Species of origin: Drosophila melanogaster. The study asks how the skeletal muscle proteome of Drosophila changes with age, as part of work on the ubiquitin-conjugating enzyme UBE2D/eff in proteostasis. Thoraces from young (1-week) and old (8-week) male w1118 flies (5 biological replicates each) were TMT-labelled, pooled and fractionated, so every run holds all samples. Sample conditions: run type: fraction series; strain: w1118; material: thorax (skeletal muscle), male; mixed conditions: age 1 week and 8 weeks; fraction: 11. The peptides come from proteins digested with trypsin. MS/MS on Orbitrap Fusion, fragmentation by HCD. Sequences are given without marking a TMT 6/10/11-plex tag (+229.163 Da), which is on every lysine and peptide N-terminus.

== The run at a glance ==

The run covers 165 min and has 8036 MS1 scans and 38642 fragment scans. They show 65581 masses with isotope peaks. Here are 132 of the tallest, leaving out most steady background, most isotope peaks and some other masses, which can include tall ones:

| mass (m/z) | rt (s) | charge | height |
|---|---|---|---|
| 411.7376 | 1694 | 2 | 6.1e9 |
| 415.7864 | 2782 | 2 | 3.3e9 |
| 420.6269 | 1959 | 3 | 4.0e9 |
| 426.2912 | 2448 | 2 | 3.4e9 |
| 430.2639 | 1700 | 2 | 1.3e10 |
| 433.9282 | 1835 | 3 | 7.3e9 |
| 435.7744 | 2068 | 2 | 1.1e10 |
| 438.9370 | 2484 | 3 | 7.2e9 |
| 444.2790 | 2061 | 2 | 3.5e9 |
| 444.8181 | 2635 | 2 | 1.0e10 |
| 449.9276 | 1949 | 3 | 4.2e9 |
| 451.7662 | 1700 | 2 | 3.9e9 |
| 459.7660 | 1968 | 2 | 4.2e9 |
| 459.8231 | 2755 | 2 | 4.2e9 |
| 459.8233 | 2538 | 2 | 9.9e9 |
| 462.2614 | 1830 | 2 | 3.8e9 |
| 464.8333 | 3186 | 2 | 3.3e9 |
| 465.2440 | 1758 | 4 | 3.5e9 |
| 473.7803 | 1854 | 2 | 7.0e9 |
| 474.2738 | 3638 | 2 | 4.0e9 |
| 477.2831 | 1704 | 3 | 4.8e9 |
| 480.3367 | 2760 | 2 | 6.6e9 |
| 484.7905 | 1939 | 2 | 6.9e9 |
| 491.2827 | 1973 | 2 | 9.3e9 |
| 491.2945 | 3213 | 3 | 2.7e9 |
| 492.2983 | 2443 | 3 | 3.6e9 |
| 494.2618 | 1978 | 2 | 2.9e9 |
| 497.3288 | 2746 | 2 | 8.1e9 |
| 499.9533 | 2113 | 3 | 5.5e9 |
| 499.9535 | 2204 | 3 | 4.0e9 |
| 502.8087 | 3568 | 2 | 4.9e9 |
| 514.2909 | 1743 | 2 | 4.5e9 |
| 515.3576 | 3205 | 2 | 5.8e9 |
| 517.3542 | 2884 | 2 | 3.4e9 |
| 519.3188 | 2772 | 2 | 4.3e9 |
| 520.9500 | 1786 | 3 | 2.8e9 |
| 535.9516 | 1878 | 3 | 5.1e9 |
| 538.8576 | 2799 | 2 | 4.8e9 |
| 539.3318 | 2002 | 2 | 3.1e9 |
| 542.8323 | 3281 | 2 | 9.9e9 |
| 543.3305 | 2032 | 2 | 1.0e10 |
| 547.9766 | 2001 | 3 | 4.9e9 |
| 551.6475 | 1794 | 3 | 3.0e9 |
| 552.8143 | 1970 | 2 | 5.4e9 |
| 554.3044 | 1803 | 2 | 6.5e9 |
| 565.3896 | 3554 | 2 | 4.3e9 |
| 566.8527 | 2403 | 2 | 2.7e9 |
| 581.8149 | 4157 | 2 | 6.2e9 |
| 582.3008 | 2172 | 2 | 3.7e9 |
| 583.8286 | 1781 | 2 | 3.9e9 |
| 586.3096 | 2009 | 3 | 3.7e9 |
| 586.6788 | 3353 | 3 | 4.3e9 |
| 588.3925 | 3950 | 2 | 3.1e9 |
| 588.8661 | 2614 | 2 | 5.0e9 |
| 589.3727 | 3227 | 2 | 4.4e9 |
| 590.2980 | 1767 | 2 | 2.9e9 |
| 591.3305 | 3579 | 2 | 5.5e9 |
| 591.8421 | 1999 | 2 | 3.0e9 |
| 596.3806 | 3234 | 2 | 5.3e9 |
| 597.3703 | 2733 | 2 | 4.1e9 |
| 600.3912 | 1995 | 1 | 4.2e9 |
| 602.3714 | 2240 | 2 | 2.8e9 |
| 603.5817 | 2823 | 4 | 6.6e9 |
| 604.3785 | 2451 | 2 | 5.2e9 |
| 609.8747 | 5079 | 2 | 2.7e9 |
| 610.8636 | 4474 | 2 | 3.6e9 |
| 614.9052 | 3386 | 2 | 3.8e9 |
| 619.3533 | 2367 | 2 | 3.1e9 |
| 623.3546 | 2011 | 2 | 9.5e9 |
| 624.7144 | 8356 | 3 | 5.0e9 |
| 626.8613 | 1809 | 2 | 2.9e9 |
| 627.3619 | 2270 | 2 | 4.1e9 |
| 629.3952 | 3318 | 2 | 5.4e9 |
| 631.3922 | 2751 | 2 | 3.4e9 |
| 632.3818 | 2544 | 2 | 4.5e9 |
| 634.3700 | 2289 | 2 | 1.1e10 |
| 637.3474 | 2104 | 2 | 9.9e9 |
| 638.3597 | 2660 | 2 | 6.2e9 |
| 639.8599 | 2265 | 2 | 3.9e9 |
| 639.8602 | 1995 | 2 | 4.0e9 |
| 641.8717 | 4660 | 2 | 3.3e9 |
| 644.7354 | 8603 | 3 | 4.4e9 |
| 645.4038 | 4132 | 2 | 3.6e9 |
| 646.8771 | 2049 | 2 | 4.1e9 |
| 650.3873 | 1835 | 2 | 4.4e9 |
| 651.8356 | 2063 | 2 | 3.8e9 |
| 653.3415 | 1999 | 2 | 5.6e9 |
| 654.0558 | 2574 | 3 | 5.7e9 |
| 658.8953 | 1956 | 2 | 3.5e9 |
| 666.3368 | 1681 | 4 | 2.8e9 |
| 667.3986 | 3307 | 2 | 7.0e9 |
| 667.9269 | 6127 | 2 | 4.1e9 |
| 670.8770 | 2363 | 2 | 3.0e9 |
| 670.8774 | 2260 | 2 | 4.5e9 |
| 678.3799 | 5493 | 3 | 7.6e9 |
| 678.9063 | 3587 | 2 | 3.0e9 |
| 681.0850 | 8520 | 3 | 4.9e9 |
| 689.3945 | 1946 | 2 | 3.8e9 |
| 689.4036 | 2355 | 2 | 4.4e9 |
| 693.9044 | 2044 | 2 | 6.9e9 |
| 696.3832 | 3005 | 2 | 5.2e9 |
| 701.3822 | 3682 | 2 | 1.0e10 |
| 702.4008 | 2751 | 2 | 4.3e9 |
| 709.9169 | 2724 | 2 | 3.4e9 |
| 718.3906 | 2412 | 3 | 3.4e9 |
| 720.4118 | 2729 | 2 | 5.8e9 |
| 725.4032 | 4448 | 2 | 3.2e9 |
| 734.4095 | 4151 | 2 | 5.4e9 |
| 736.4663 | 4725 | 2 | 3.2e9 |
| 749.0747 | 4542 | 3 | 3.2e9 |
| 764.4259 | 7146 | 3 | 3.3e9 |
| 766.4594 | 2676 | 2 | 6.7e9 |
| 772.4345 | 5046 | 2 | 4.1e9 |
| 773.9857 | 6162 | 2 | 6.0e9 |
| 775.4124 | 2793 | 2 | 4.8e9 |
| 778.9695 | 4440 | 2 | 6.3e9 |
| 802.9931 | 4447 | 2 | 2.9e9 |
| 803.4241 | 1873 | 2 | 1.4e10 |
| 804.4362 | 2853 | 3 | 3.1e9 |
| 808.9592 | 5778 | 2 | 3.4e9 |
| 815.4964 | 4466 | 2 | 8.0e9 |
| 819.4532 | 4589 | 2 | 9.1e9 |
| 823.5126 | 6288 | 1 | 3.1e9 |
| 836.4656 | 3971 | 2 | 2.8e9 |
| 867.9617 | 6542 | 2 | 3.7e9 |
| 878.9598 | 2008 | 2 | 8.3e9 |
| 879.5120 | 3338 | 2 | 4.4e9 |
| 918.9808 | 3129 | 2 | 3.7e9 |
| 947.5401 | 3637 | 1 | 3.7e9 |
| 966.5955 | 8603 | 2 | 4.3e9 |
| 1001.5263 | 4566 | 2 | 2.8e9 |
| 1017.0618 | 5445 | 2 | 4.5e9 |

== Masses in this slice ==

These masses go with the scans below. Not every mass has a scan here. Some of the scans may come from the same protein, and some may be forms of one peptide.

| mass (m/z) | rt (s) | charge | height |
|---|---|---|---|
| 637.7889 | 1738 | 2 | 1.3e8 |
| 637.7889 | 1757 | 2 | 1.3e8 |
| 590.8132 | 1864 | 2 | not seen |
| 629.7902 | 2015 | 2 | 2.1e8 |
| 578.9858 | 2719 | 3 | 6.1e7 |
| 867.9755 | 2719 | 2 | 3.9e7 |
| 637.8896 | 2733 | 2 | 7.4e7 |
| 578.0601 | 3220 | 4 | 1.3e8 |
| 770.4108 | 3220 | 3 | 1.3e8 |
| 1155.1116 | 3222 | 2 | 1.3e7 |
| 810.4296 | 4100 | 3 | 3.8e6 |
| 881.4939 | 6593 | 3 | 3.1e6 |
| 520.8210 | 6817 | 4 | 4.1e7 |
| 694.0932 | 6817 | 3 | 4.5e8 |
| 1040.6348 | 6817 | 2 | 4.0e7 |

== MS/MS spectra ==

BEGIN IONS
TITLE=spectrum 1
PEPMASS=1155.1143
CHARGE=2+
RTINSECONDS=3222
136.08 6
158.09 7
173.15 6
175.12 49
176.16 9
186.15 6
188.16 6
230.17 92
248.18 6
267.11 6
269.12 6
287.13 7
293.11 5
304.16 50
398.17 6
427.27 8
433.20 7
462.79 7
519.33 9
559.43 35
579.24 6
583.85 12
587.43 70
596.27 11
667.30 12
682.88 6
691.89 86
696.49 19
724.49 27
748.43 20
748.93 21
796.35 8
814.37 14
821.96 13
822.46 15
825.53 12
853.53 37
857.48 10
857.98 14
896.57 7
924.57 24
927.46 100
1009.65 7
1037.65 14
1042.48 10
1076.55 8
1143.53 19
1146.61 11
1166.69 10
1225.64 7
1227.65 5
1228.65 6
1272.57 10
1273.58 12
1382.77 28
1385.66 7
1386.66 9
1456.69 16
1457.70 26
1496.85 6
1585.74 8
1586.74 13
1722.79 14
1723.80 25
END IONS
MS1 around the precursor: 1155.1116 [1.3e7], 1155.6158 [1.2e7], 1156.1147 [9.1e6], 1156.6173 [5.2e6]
Leading candidate: KHEAIETDIFAYEER
P(correct): 99%
Protein: Spectrin beta chain (beta-Spec, Q00963)
Assigned peaks:
- imm. Y, 136.08
- y1-NH3, 158.09
- y1, 175.12
- whole tag, 230.17
- internal HE, 267.11
- y2-NH3, 287.13
- internal YE, 293.11
- y2, 304.16
- y3, 433.20
- a1, 559.43
- y4-NH3, 579.24
- b1, 587.43
- y4, 596.27
- y5, 667.30
- b8-H2O^2, 682.88
- b8^2, 691.89
- a2, 696.49
- b2, 724.49
- b9^2, 748.43
- b9^2 13C, 748.93
- y6, 814.37
- b10^2, 821.96
- b10^2 13C, 822.46
- a3, 825.53
- b3, 853.53
- b11^2, 857.48
- b11^2 13C, 857.98
- a4, 896.57
- b4, 924.57
- y7, 927.46
- a5, 1009.65
- b5, 1037.65
- y8, 1042.48
- y9, 1143.53
- prec-NH3^2, 1146.61
- b6, 1166.69
- y10, 1272.57
- y10 13C, 1273.58
- b8, 1382.77
- y11, 1385.66
- y11 13C, 1386.66
- y12, 1456.69
- y12 13C, 1457.70
- y13, 1585.74
- y13 13C, 1586.74
- y14, 1722.79
- y14 13C, 1723.80

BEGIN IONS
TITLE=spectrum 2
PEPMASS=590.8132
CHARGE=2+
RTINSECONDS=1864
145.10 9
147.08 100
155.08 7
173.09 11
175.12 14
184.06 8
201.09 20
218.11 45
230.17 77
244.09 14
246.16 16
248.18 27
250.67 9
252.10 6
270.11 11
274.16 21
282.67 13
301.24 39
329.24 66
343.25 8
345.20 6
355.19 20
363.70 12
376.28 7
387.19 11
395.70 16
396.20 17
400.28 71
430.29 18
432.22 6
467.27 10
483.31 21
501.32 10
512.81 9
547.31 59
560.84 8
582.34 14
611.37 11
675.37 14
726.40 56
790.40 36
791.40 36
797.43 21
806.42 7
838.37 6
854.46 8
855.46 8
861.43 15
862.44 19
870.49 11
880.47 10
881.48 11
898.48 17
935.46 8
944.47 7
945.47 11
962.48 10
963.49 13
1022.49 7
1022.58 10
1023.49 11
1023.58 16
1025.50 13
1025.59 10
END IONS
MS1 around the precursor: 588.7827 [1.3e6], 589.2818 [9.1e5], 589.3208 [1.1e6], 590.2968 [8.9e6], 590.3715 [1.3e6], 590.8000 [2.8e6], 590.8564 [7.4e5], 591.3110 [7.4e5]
Leading candidate: LYNEGEAR
P(correct): 75%
Protein: Inhibitor of nuclear factor kappa-B kinase subunit beta (IKKbeta, Q9VEZ5), if the peptide is right
Assigned peaks:
- y1, 175.12
- whole tag, 230.17
- y2, 246.16
- b1, 343.25
- y4, 432.22
- b5, 806.42
- y7, 838.37
- b6, 935.46

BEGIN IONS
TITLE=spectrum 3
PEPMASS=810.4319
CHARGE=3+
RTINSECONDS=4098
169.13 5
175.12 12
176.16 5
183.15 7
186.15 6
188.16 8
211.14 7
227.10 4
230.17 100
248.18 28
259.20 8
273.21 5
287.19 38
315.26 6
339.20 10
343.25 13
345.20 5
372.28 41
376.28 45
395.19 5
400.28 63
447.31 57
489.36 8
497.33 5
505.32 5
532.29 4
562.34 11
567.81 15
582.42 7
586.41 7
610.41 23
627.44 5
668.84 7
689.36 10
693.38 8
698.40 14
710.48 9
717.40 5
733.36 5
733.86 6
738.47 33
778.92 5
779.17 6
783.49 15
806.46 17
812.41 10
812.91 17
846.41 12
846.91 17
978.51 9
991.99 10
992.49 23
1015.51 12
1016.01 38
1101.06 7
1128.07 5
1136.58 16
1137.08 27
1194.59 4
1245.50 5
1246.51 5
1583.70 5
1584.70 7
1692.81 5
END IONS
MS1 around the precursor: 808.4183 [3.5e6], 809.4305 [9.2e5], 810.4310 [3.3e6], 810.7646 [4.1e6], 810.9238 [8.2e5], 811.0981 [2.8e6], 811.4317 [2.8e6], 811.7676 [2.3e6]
Leading candidate: GLPLQPEESDRGDLMDAK
P(correct): 99%
Protein: Neurofibromin 1, isoform B (Nf1, Q9VBJ2)
Assigned peaks:
- internal LP-CO, 183.15
- internal LP, 211.14
- internal PE, 227.10
- whole tag, 230.17
- a1, 259.20
- b1, 287.19
- internal PLQ, 339.20
- a2, 372.28
- y1, 376.28
- b2, 400.28
- y2, 447.31
- b3, 497.33
- y3, 562.34
- y8^2, 567.81
- a4, 582.42
- b4, 610.41
- y10^2, 668.84
- y4, 693.38
- a5, 710.48
- y11^2, 733.36
- y11^2 13C, 733.86
- b5, 738.47
- y5, 806.46
- b13^2, 812.41
- b13^2 13C, 812.91
- y13^2, 846.41
- y13^2 13C, 846.91
- y7, 978.51
- b16^2, 991.99
- b16^2 13C, 992.49
- y16^2, 1015.51

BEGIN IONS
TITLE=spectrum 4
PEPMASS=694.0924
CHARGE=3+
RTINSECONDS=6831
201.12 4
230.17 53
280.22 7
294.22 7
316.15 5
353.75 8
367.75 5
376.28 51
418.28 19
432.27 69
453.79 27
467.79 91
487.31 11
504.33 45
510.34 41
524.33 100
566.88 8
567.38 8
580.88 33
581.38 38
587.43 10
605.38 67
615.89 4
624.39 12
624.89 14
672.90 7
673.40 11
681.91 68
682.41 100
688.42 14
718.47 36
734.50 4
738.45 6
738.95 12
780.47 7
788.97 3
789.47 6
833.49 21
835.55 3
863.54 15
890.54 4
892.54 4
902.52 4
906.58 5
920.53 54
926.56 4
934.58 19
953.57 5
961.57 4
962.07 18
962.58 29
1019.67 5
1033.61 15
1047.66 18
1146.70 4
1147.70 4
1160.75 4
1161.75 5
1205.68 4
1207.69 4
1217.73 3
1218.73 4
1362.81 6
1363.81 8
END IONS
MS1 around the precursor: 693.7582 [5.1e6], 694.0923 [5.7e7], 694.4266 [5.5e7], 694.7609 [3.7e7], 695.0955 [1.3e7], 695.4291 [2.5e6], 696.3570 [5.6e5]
Leading candidate: KFEALISDLTQK
P(correct): 99%
Protein: Spectrin beta chain (beta-Spec, Q00963)
Assigned peaks:
- internal IS, 201.12
- whole tag, 230.17
- b1^2, 294.22
- internal ISD, 316.15
- b2^2, 367.75
- y1, 376.28
- b3^2, 432.27
- b4^2, 467.79
- y2-NH3, 487.31
- y2, 504.33
- b5^2, 524.33
- b6^2, 580.88
- b6^2 13C, 581.38
- b1, 587.43
- y3, 605.38
- b7^2, 624.39
- b7^2 13C, 624.89
- b8-H2O^2, 672.90
- b8-H2O^2 13C, 673.40
- b8^2, 681.91
- b8^2 13C, 682.41
- prec-NH3^3, 688.42
- y4, 718.47
- b2, 734.50
- b9^2, 738.45
- b10^2, 788.97
- b10^2 13C, 789.47
- y5, 833.49
- a3, 835.55
- b3, 863.54
- y6-H2O, 902.52
- a4, 906.58
- y6, 920.53
- b4, 934.58
- a5, 1019.67
- y7, 1033.61
- b5, 1047.66
- y8, 1146.70
- y8 13C, 1147.70
- b6, 1160.75
- b6 13C, 1161.75
- y9, 1217.73
- y9 13C, 1218.73
- b8, 1362.81
- b8 13C, 1363.81

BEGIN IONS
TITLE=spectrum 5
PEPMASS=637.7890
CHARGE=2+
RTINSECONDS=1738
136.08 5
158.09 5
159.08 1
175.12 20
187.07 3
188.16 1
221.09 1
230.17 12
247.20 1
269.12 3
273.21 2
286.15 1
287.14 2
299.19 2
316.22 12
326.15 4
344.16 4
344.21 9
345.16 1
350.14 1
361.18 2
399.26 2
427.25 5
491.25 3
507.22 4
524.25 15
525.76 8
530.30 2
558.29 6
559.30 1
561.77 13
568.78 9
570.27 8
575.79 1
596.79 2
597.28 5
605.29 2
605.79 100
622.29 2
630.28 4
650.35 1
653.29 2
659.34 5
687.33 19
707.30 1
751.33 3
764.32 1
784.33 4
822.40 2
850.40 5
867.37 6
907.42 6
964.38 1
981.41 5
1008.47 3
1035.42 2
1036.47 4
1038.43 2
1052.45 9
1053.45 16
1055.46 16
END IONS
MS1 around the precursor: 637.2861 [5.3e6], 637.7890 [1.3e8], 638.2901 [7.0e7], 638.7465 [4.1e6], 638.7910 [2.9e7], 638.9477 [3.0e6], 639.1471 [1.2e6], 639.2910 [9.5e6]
Leading candidate: NM(ox)MEYGER
P(correct): 99%
Protein: Spectrin beta chain (beta-Spec, Q00963)
Assigned peaks:
- imm. Y, 136.08
- y1-NH3, 158.09
- y1, 175.12
- whole tag, 230.17
- y2-H2O, 286.15
- y2-NH3, 287.14
- a1, 316.22
- y3-NH3, 344.16
- b1, 344.21
- internal EYG, 350.14
- y3, 361.18
- b2-CH4SO, 427.25
- b2, 491.25
- y4-NH3, 507.22
- y4, 524.25
- b3-CH4SO, 558.29
- prec-CH4SO^2, 605.79
- b3, 622.29
- y5, 653.29
- b4-CH4SO, 687.33
- b4, 751.33
- y6, 784.33
- b5-CH4SO, 850.40
- y7-CH4SO, 867.37
- b6-CH4SO, 907.42

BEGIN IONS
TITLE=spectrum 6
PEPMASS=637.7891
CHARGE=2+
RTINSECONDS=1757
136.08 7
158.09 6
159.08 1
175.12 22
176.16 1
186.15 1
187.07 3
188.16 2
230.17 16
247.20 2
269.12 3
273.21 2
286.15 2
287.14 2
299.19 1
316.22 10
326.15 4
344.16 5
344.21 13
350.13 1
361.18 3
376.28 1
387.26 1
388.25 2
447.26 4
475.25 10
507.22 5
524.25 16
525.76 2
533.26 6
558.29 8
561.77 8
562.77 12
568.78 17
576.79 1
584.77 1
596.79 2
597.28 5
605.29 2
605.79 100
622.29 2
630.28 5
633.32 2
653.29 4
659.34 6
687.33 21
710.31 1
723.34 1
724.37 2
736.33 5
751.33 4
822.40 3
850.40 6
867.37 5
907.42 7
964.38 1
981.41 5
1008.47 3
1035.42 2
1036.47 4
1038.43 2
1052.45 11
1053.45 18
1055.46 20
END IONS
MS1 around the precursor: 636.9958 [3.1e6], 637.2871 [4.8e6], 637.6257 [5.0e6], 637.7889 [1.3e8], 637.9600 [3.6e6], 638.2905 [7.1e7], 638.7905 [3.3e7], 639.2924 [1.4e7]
The same precursor as scan 5 and at about the same time. A modification may sit on another residue here, which would move the fragments between the two sites. Recurring here: scan 5's b1, b3, b4, y1, y3, y4 and y5.
Leading candidate: NMM(ox)EYGER
P(correct): 95%
Protein: Spectrin beta chain (beta-Spec, Q00963)
Assigned peaks:
- imm. Y, 136.08
- y1-NH3, 158.09
- y1, 175.12
- whole tag, 230.17
- y2-H2O, 286.15
- y2-NH3, 287.14
- a1, 316.22
- y3-NH3, 344.16
- b1, 344.21
- internal EYG, 350.13
- y3, 361.18
- a2, 447.26
- b2, 475.25
- y4-NH3, 507.22
- y4, 524.25
- b3-CH4SO, 558.29
- prec-CH4SO^2, 605.79
- b3, 622.29
- y5, 653.29
- b4-CH4SO, 687.33
- a4, 723.34
- y6-CH4SO, 736.33
- b4, 751.33
- b5-CH4SO, 850.40
- y7-CH4SO, 867.37
- b6-CH4SO, 907.42

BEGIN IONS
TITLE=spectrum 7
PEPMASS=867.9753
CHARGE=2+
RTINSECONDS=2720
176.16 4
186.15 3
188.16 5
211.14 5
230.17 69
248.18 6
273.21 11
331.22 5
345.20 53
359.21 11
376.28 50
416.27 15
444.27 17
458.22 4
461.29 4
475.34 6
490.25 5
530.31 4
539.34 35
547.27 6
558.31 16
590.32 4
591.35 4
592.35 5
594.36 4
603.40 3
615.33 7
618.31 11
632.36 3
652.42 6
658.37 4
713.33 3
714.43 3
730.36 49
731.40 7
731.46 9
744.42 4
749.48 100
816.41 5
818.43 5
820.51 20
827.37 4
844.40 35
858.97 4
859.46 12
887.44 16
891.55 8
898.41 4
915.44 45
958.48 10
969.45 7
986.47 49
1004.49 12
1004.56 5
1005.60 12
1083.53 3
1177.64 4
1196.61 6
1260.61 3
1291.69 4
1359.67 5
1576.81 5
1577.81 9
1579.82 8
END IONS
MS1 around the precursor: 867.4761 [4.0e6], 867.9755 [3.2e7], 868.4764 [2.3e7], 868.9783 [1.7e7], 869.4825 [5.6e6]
Leading candidate: EMGALSADQQVK
P(correct): 99%
Protein: Inhibitor of nuclear factor kappa-B kinase subunit beta (IKKbeta, Q9VEZ5)
Assigned peaks:
- whole tag, 230.17
- a1, 331.22
- b1, 359.21
- y1, 376.28
- y2, 475.34
- b2, 490.25
- b3, 547.27
- a4, 590.32
- y3, 603.40
- b4, 618.31
- y4-NH3, 714.43
- b5, 731.40
- y4, 731.46
- b6, 818.43
- prec-H2O^2, 858.97
- prec-NH3^2, 859.46
- b8-H2O, 986.47
- b8, 1004.49
- y7, 1004.56
- b10, 1260.61
- b11, 1359.67

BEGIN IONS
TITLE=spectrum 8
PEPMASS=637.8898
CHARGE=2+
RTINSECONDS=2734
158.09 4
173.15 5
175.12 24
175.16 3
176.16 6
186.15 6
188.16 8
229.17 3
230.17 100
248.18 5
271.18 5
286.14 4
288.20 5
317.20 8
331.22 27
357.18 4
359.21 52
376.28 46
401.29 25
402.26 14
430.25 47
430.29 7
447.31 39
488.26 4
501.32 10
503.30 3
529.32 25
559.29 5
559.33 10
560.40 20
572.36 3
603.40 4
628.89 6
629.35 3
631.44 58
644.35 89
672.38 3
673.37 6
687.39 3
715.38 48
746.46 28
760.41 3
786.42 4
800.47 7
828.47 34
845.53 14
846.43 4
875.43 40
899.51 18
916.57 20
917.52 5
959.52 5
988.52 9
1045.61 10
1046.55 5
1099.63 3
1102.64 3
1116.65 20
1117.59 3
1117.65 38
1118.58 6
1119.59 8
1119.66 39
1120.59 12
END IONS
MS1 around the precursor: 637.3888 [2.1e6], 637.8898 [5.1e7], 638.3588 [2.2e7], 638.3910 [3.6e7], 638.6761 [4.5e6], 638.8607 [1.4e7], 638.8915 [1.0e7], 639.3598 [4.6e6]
Leading candidate: EAVDALAK
P(correct): 99%
Protein: Interleukin enhancer-binding factor 2 homolog (CG5641, Q9VG73)
Assigned peaks:
- whole tag, 230.17
- internal AVD, 286.14
- a1, 331.22
- internal AVDA, 357.18
- b1, 359.21
- y1, 376.28
- a2, 402.26
- b2, 430.25
- y2-NH3, 430.29
- y2, 447.31
- a3, 501.32
- b3, 529.32
- y3, 560.40
- prec-H2O^2, 628.89
- y4, 631.44
- b4, 644.35
- a5, 687.39
- b5, 715.38
- y5, 746.46
- a6, 800.47
- b6, 828.47
- y6, 845.53
- b7, 899.51
- y7, 916.57

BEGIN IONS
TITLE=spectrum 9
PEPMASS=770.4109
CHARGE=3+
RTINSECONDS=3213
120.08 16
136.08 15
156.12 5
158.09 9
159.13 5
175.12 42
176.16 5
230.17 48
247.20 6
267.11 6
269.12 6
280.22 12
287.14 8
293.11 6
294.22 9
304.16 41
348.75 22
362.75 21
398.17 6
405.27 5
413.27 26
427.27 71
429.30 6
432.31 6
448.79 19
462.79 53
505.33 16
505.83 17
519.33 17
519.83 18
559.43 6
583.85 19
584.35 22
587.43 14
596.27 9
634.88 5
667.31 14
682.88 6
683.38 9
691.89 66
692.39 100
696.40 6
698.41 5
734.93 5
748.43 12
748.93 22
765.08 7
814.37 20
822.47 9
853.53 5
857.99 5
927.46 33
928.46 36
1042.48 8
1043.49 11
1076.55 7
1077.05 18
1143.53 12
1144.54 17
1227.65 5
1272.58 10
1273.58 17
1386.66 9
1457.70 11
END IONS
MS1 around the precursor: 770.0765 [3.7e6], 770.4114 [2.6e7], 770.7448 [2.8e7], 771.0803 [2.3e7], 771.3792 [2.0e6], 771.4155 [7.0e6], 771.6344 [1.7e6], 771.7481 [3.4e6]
Same neutral mass as scan 1, in a different charge state and at about the same time. Shared peaks include that scan's y2, y4, y5, y6, y7, y8, y9 and y10.
Leading candidate: KHEAIETDIFAYEER
P(correct): 99%
Protein: Spectrin beta chain (beta-Spec, Q00963)
Assigned peaks:
- imm. F, 120.08
- imm. Y, 136.08
- y1-NH3, 158.09
- y1, 175.12
- whole tag, 230.17
- internal HE, 267.11
- y2-NH3, 287.14
- internal YE, 293.11
- b1^2, 294.22
- y2, 304.16
- b2^2, 362.75
- b3^2, 427.27
- b4^2, 462.79
- b5^2, 519.33
- b5^2 13C, 519.83
- a1, 559.43
- b6^2, 583.85
- b6^2 13C, 584.35
- b1, 587.43
- y4, 596.27
- y5, 667.31
- b8-H2O^2, 682.88
- b8-H2O^2 13C, 683.38
- b8^2, 691.89
- b8^2 13C, 692.39
- b9^2, 748.43
- y6, 814.37
- b3, 853.53
- y7, 927.46
- y7 13C, 928.46
- y8, 1042.48
- y8 13C, 1043.49
- y9, 1143.53
- y10, 1272.58

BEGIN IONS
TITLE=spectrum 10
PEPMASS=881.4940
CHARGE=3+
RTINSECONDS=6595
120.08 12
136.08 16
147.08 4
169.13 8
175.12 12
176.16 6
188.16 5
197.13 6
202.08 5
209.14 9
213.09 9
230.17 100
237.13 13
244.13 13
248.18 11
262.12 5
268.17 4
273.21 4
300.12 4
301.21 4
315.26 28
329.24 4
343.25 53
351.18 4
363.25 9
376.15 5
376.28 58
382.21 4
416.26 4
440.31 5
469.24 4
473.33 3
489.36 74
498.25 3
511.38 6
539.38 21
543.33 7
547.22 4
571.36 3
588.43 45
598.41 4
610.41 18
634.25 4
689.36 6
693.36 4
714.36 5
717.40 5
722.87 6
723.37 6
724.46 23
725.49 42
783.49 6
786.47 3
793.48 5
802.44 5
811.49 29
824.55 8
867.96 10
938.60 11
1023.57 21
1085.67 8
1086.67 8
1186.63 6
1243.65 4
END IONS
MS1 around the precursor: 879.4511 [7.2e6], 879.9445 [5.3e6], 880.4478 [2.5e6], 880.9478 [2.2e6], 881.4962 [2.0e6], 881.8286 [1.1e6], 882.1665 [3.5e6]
Leading candidate: LPVANSPDYGNSLFNVHVLK
P(correct): 99%
Protein: Spectrin beta chain (beta-Spec, Q00963)
Assigned peaks:
- imm. F, 120.08
- imm. Y, 136.08
- internal PV-CO, 169.13
- internal PV, 197.13
- internal NS, 202.08
- internal VH-CO, 209.14
- internal PD, 213.09
- whole tag, 230.17
- internal VH, 237.13
- internal FN, 262.12
- internal PVA, 268.17
- internal SPD, 300.12
- a1, 315.26
- b1, 343.25
- internal NVH, 351.18
- y4^2, 363.25
- internal PDY, 376.15
- y1, 376.28
- internal PVAN, 382.21
- b2, 440.31
- internal PVANS, 469.24
- y2, 489.36
- internal FNVH, 498.25
- a3, 511.38
- b3, 539.38
- y7^2, 543.33
- internal PDYGN, 547.22
- y3, 588.43
- b4, 610.41
- internal PDYGNS, 634.25
- b5, 724.46
- y4, 725.49
- a6, 783.49
- b6-H2O, 793.48
- b6, 811.49
- y5, 824.55
- y6, 938.60
- b8, 1023.57
- y7, 1085.67
- y7 13C, 1086.67
- b9, 1186.63
- b10, 1243.65

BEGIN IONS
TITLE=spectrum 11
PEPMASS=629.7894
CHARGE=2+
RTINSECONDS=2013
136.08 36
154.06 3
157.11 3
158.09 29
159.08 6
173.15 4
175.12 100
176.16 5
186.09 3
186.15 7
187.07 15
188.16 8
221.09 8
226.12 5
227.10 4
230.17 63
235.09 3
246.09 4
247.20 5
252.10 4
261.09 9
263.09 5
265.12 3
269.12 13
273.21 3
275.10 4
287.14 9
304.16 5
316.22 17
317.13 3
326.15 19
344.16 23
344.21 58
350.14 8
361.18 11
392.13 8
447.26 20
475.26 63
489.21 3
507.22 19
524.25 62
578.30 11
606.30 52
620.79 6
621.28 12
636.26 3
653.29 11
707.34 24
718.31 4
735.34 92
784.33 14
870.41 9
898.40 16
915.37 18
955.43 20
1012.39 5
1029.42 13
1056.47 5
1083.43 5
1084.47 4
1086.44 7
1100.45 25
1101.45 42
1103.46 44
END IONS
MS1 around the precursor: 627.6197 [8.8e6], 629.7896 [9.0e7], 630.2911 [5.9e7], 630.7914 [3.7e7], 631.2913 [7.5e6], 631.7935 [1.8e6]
Compared with scan 5, the neutral mass is about 16.00 Da lighter. The peaks in common include that scan's b1, y1, y3, y4, y5 and y6. Shifted by that mass: scan 5's b2 to 475.26, b3 to 606.30, b4 to 735.34.
Leading candidate: NMMEYGER
P(correct): 99%
Protein: Spectrin beta chain (beta-Spec, Q00963)
Assigned peaks:
- imm. Y, 136.08
- y1-H2O, 157.11
- y1-NH3, 158.09
- internal GE-CO, 159.08
- y1, 175.12
- internal GE, 187.07
- internal YG, 221.09
- whole tag, 230.17
- internal MM-CO, 235.09
- internal ME, 261.09
- internal MM, 263.09
- y2-NH3, 287.14
- y2, 304.16
- a1, 316.22
- y3-NH3, 344.16
- b1, 344.21
- internal EYG, 350.14
- y3, 361.18
- internal MME, 392.13
- a2, 447.26
- b2, 475.26
- y4-NH3, 507.22
- y4, 524.25
- a3, 578.30
- b3, 606.30
- prec-H2O^2, 620.79
- prec-NH3^2, 621.28
- y5-NH3, 636.26
- y5, 653.29
- a4, 707.34
- b4-NH3, 718.31
- b4, 735.34
- y6, 784.33
- a5, 870.41
- b5, 898.40
- y7, 915.37
- b6, 955.43
- a7, 1056.47
- b7, 1084.47

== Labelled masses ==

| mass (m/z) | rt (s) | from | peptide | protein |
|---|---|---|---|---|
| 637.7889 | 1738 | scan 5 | NM(ox)MEYGER | beta-Spec |
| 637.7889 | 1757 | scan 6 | NMM(ox)EYGER | beta-Spec |
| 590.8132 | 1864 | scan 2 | LYNEGEAR (uncertain) | IKKbeta, if the peptide is right |
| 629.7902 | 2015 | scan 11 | NMMEYGER | beta-Spec |
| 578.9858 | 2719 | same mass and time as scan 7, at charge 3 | EMGALSADQQVK | IKKbeta |
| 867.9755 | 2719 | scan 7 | EMGALSADQQVK | IKKbeta |
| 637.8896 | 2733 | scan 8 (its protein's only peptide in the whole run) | EAVDALAK | CG5641 (rests on one peptide) |
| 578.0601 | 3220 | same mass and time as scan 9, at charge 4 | KHEAIETDIFAYEER | beta-Spec |
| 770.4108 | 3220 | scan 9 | KHEAIETDIFAYEER | beta-Spec |
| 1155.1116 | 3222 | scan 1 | KHEAIETDIFAYEER | beta-Spec |
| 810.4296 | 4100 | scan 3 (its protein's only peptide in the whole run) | GLPLQPEESDRGDLMDAK | Nf1 (rests on one peptide) |
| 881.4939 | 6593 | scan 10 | LPVANSPDYGNSLFNVHVLK | beta-Spec |
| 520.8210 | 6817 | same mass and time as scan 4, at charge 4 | KFEALISDLTQK | beta-Spec |
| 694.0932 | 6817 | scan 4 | KFEALISDLTQK | beta-Spec |
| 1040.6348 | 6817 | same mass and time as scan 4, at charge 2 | KFEALISDLTQK | beta-Spec |

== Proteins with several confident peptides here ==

- Scans 1, 4, 5, 6, 9, 10 and 11: 4 peptides of Spectrin beta chain (beta-Spec, Q00963). These scans cover residues 459-473, 1117-1124, 1507-1526 and 1563-1574 of its 2291 residues.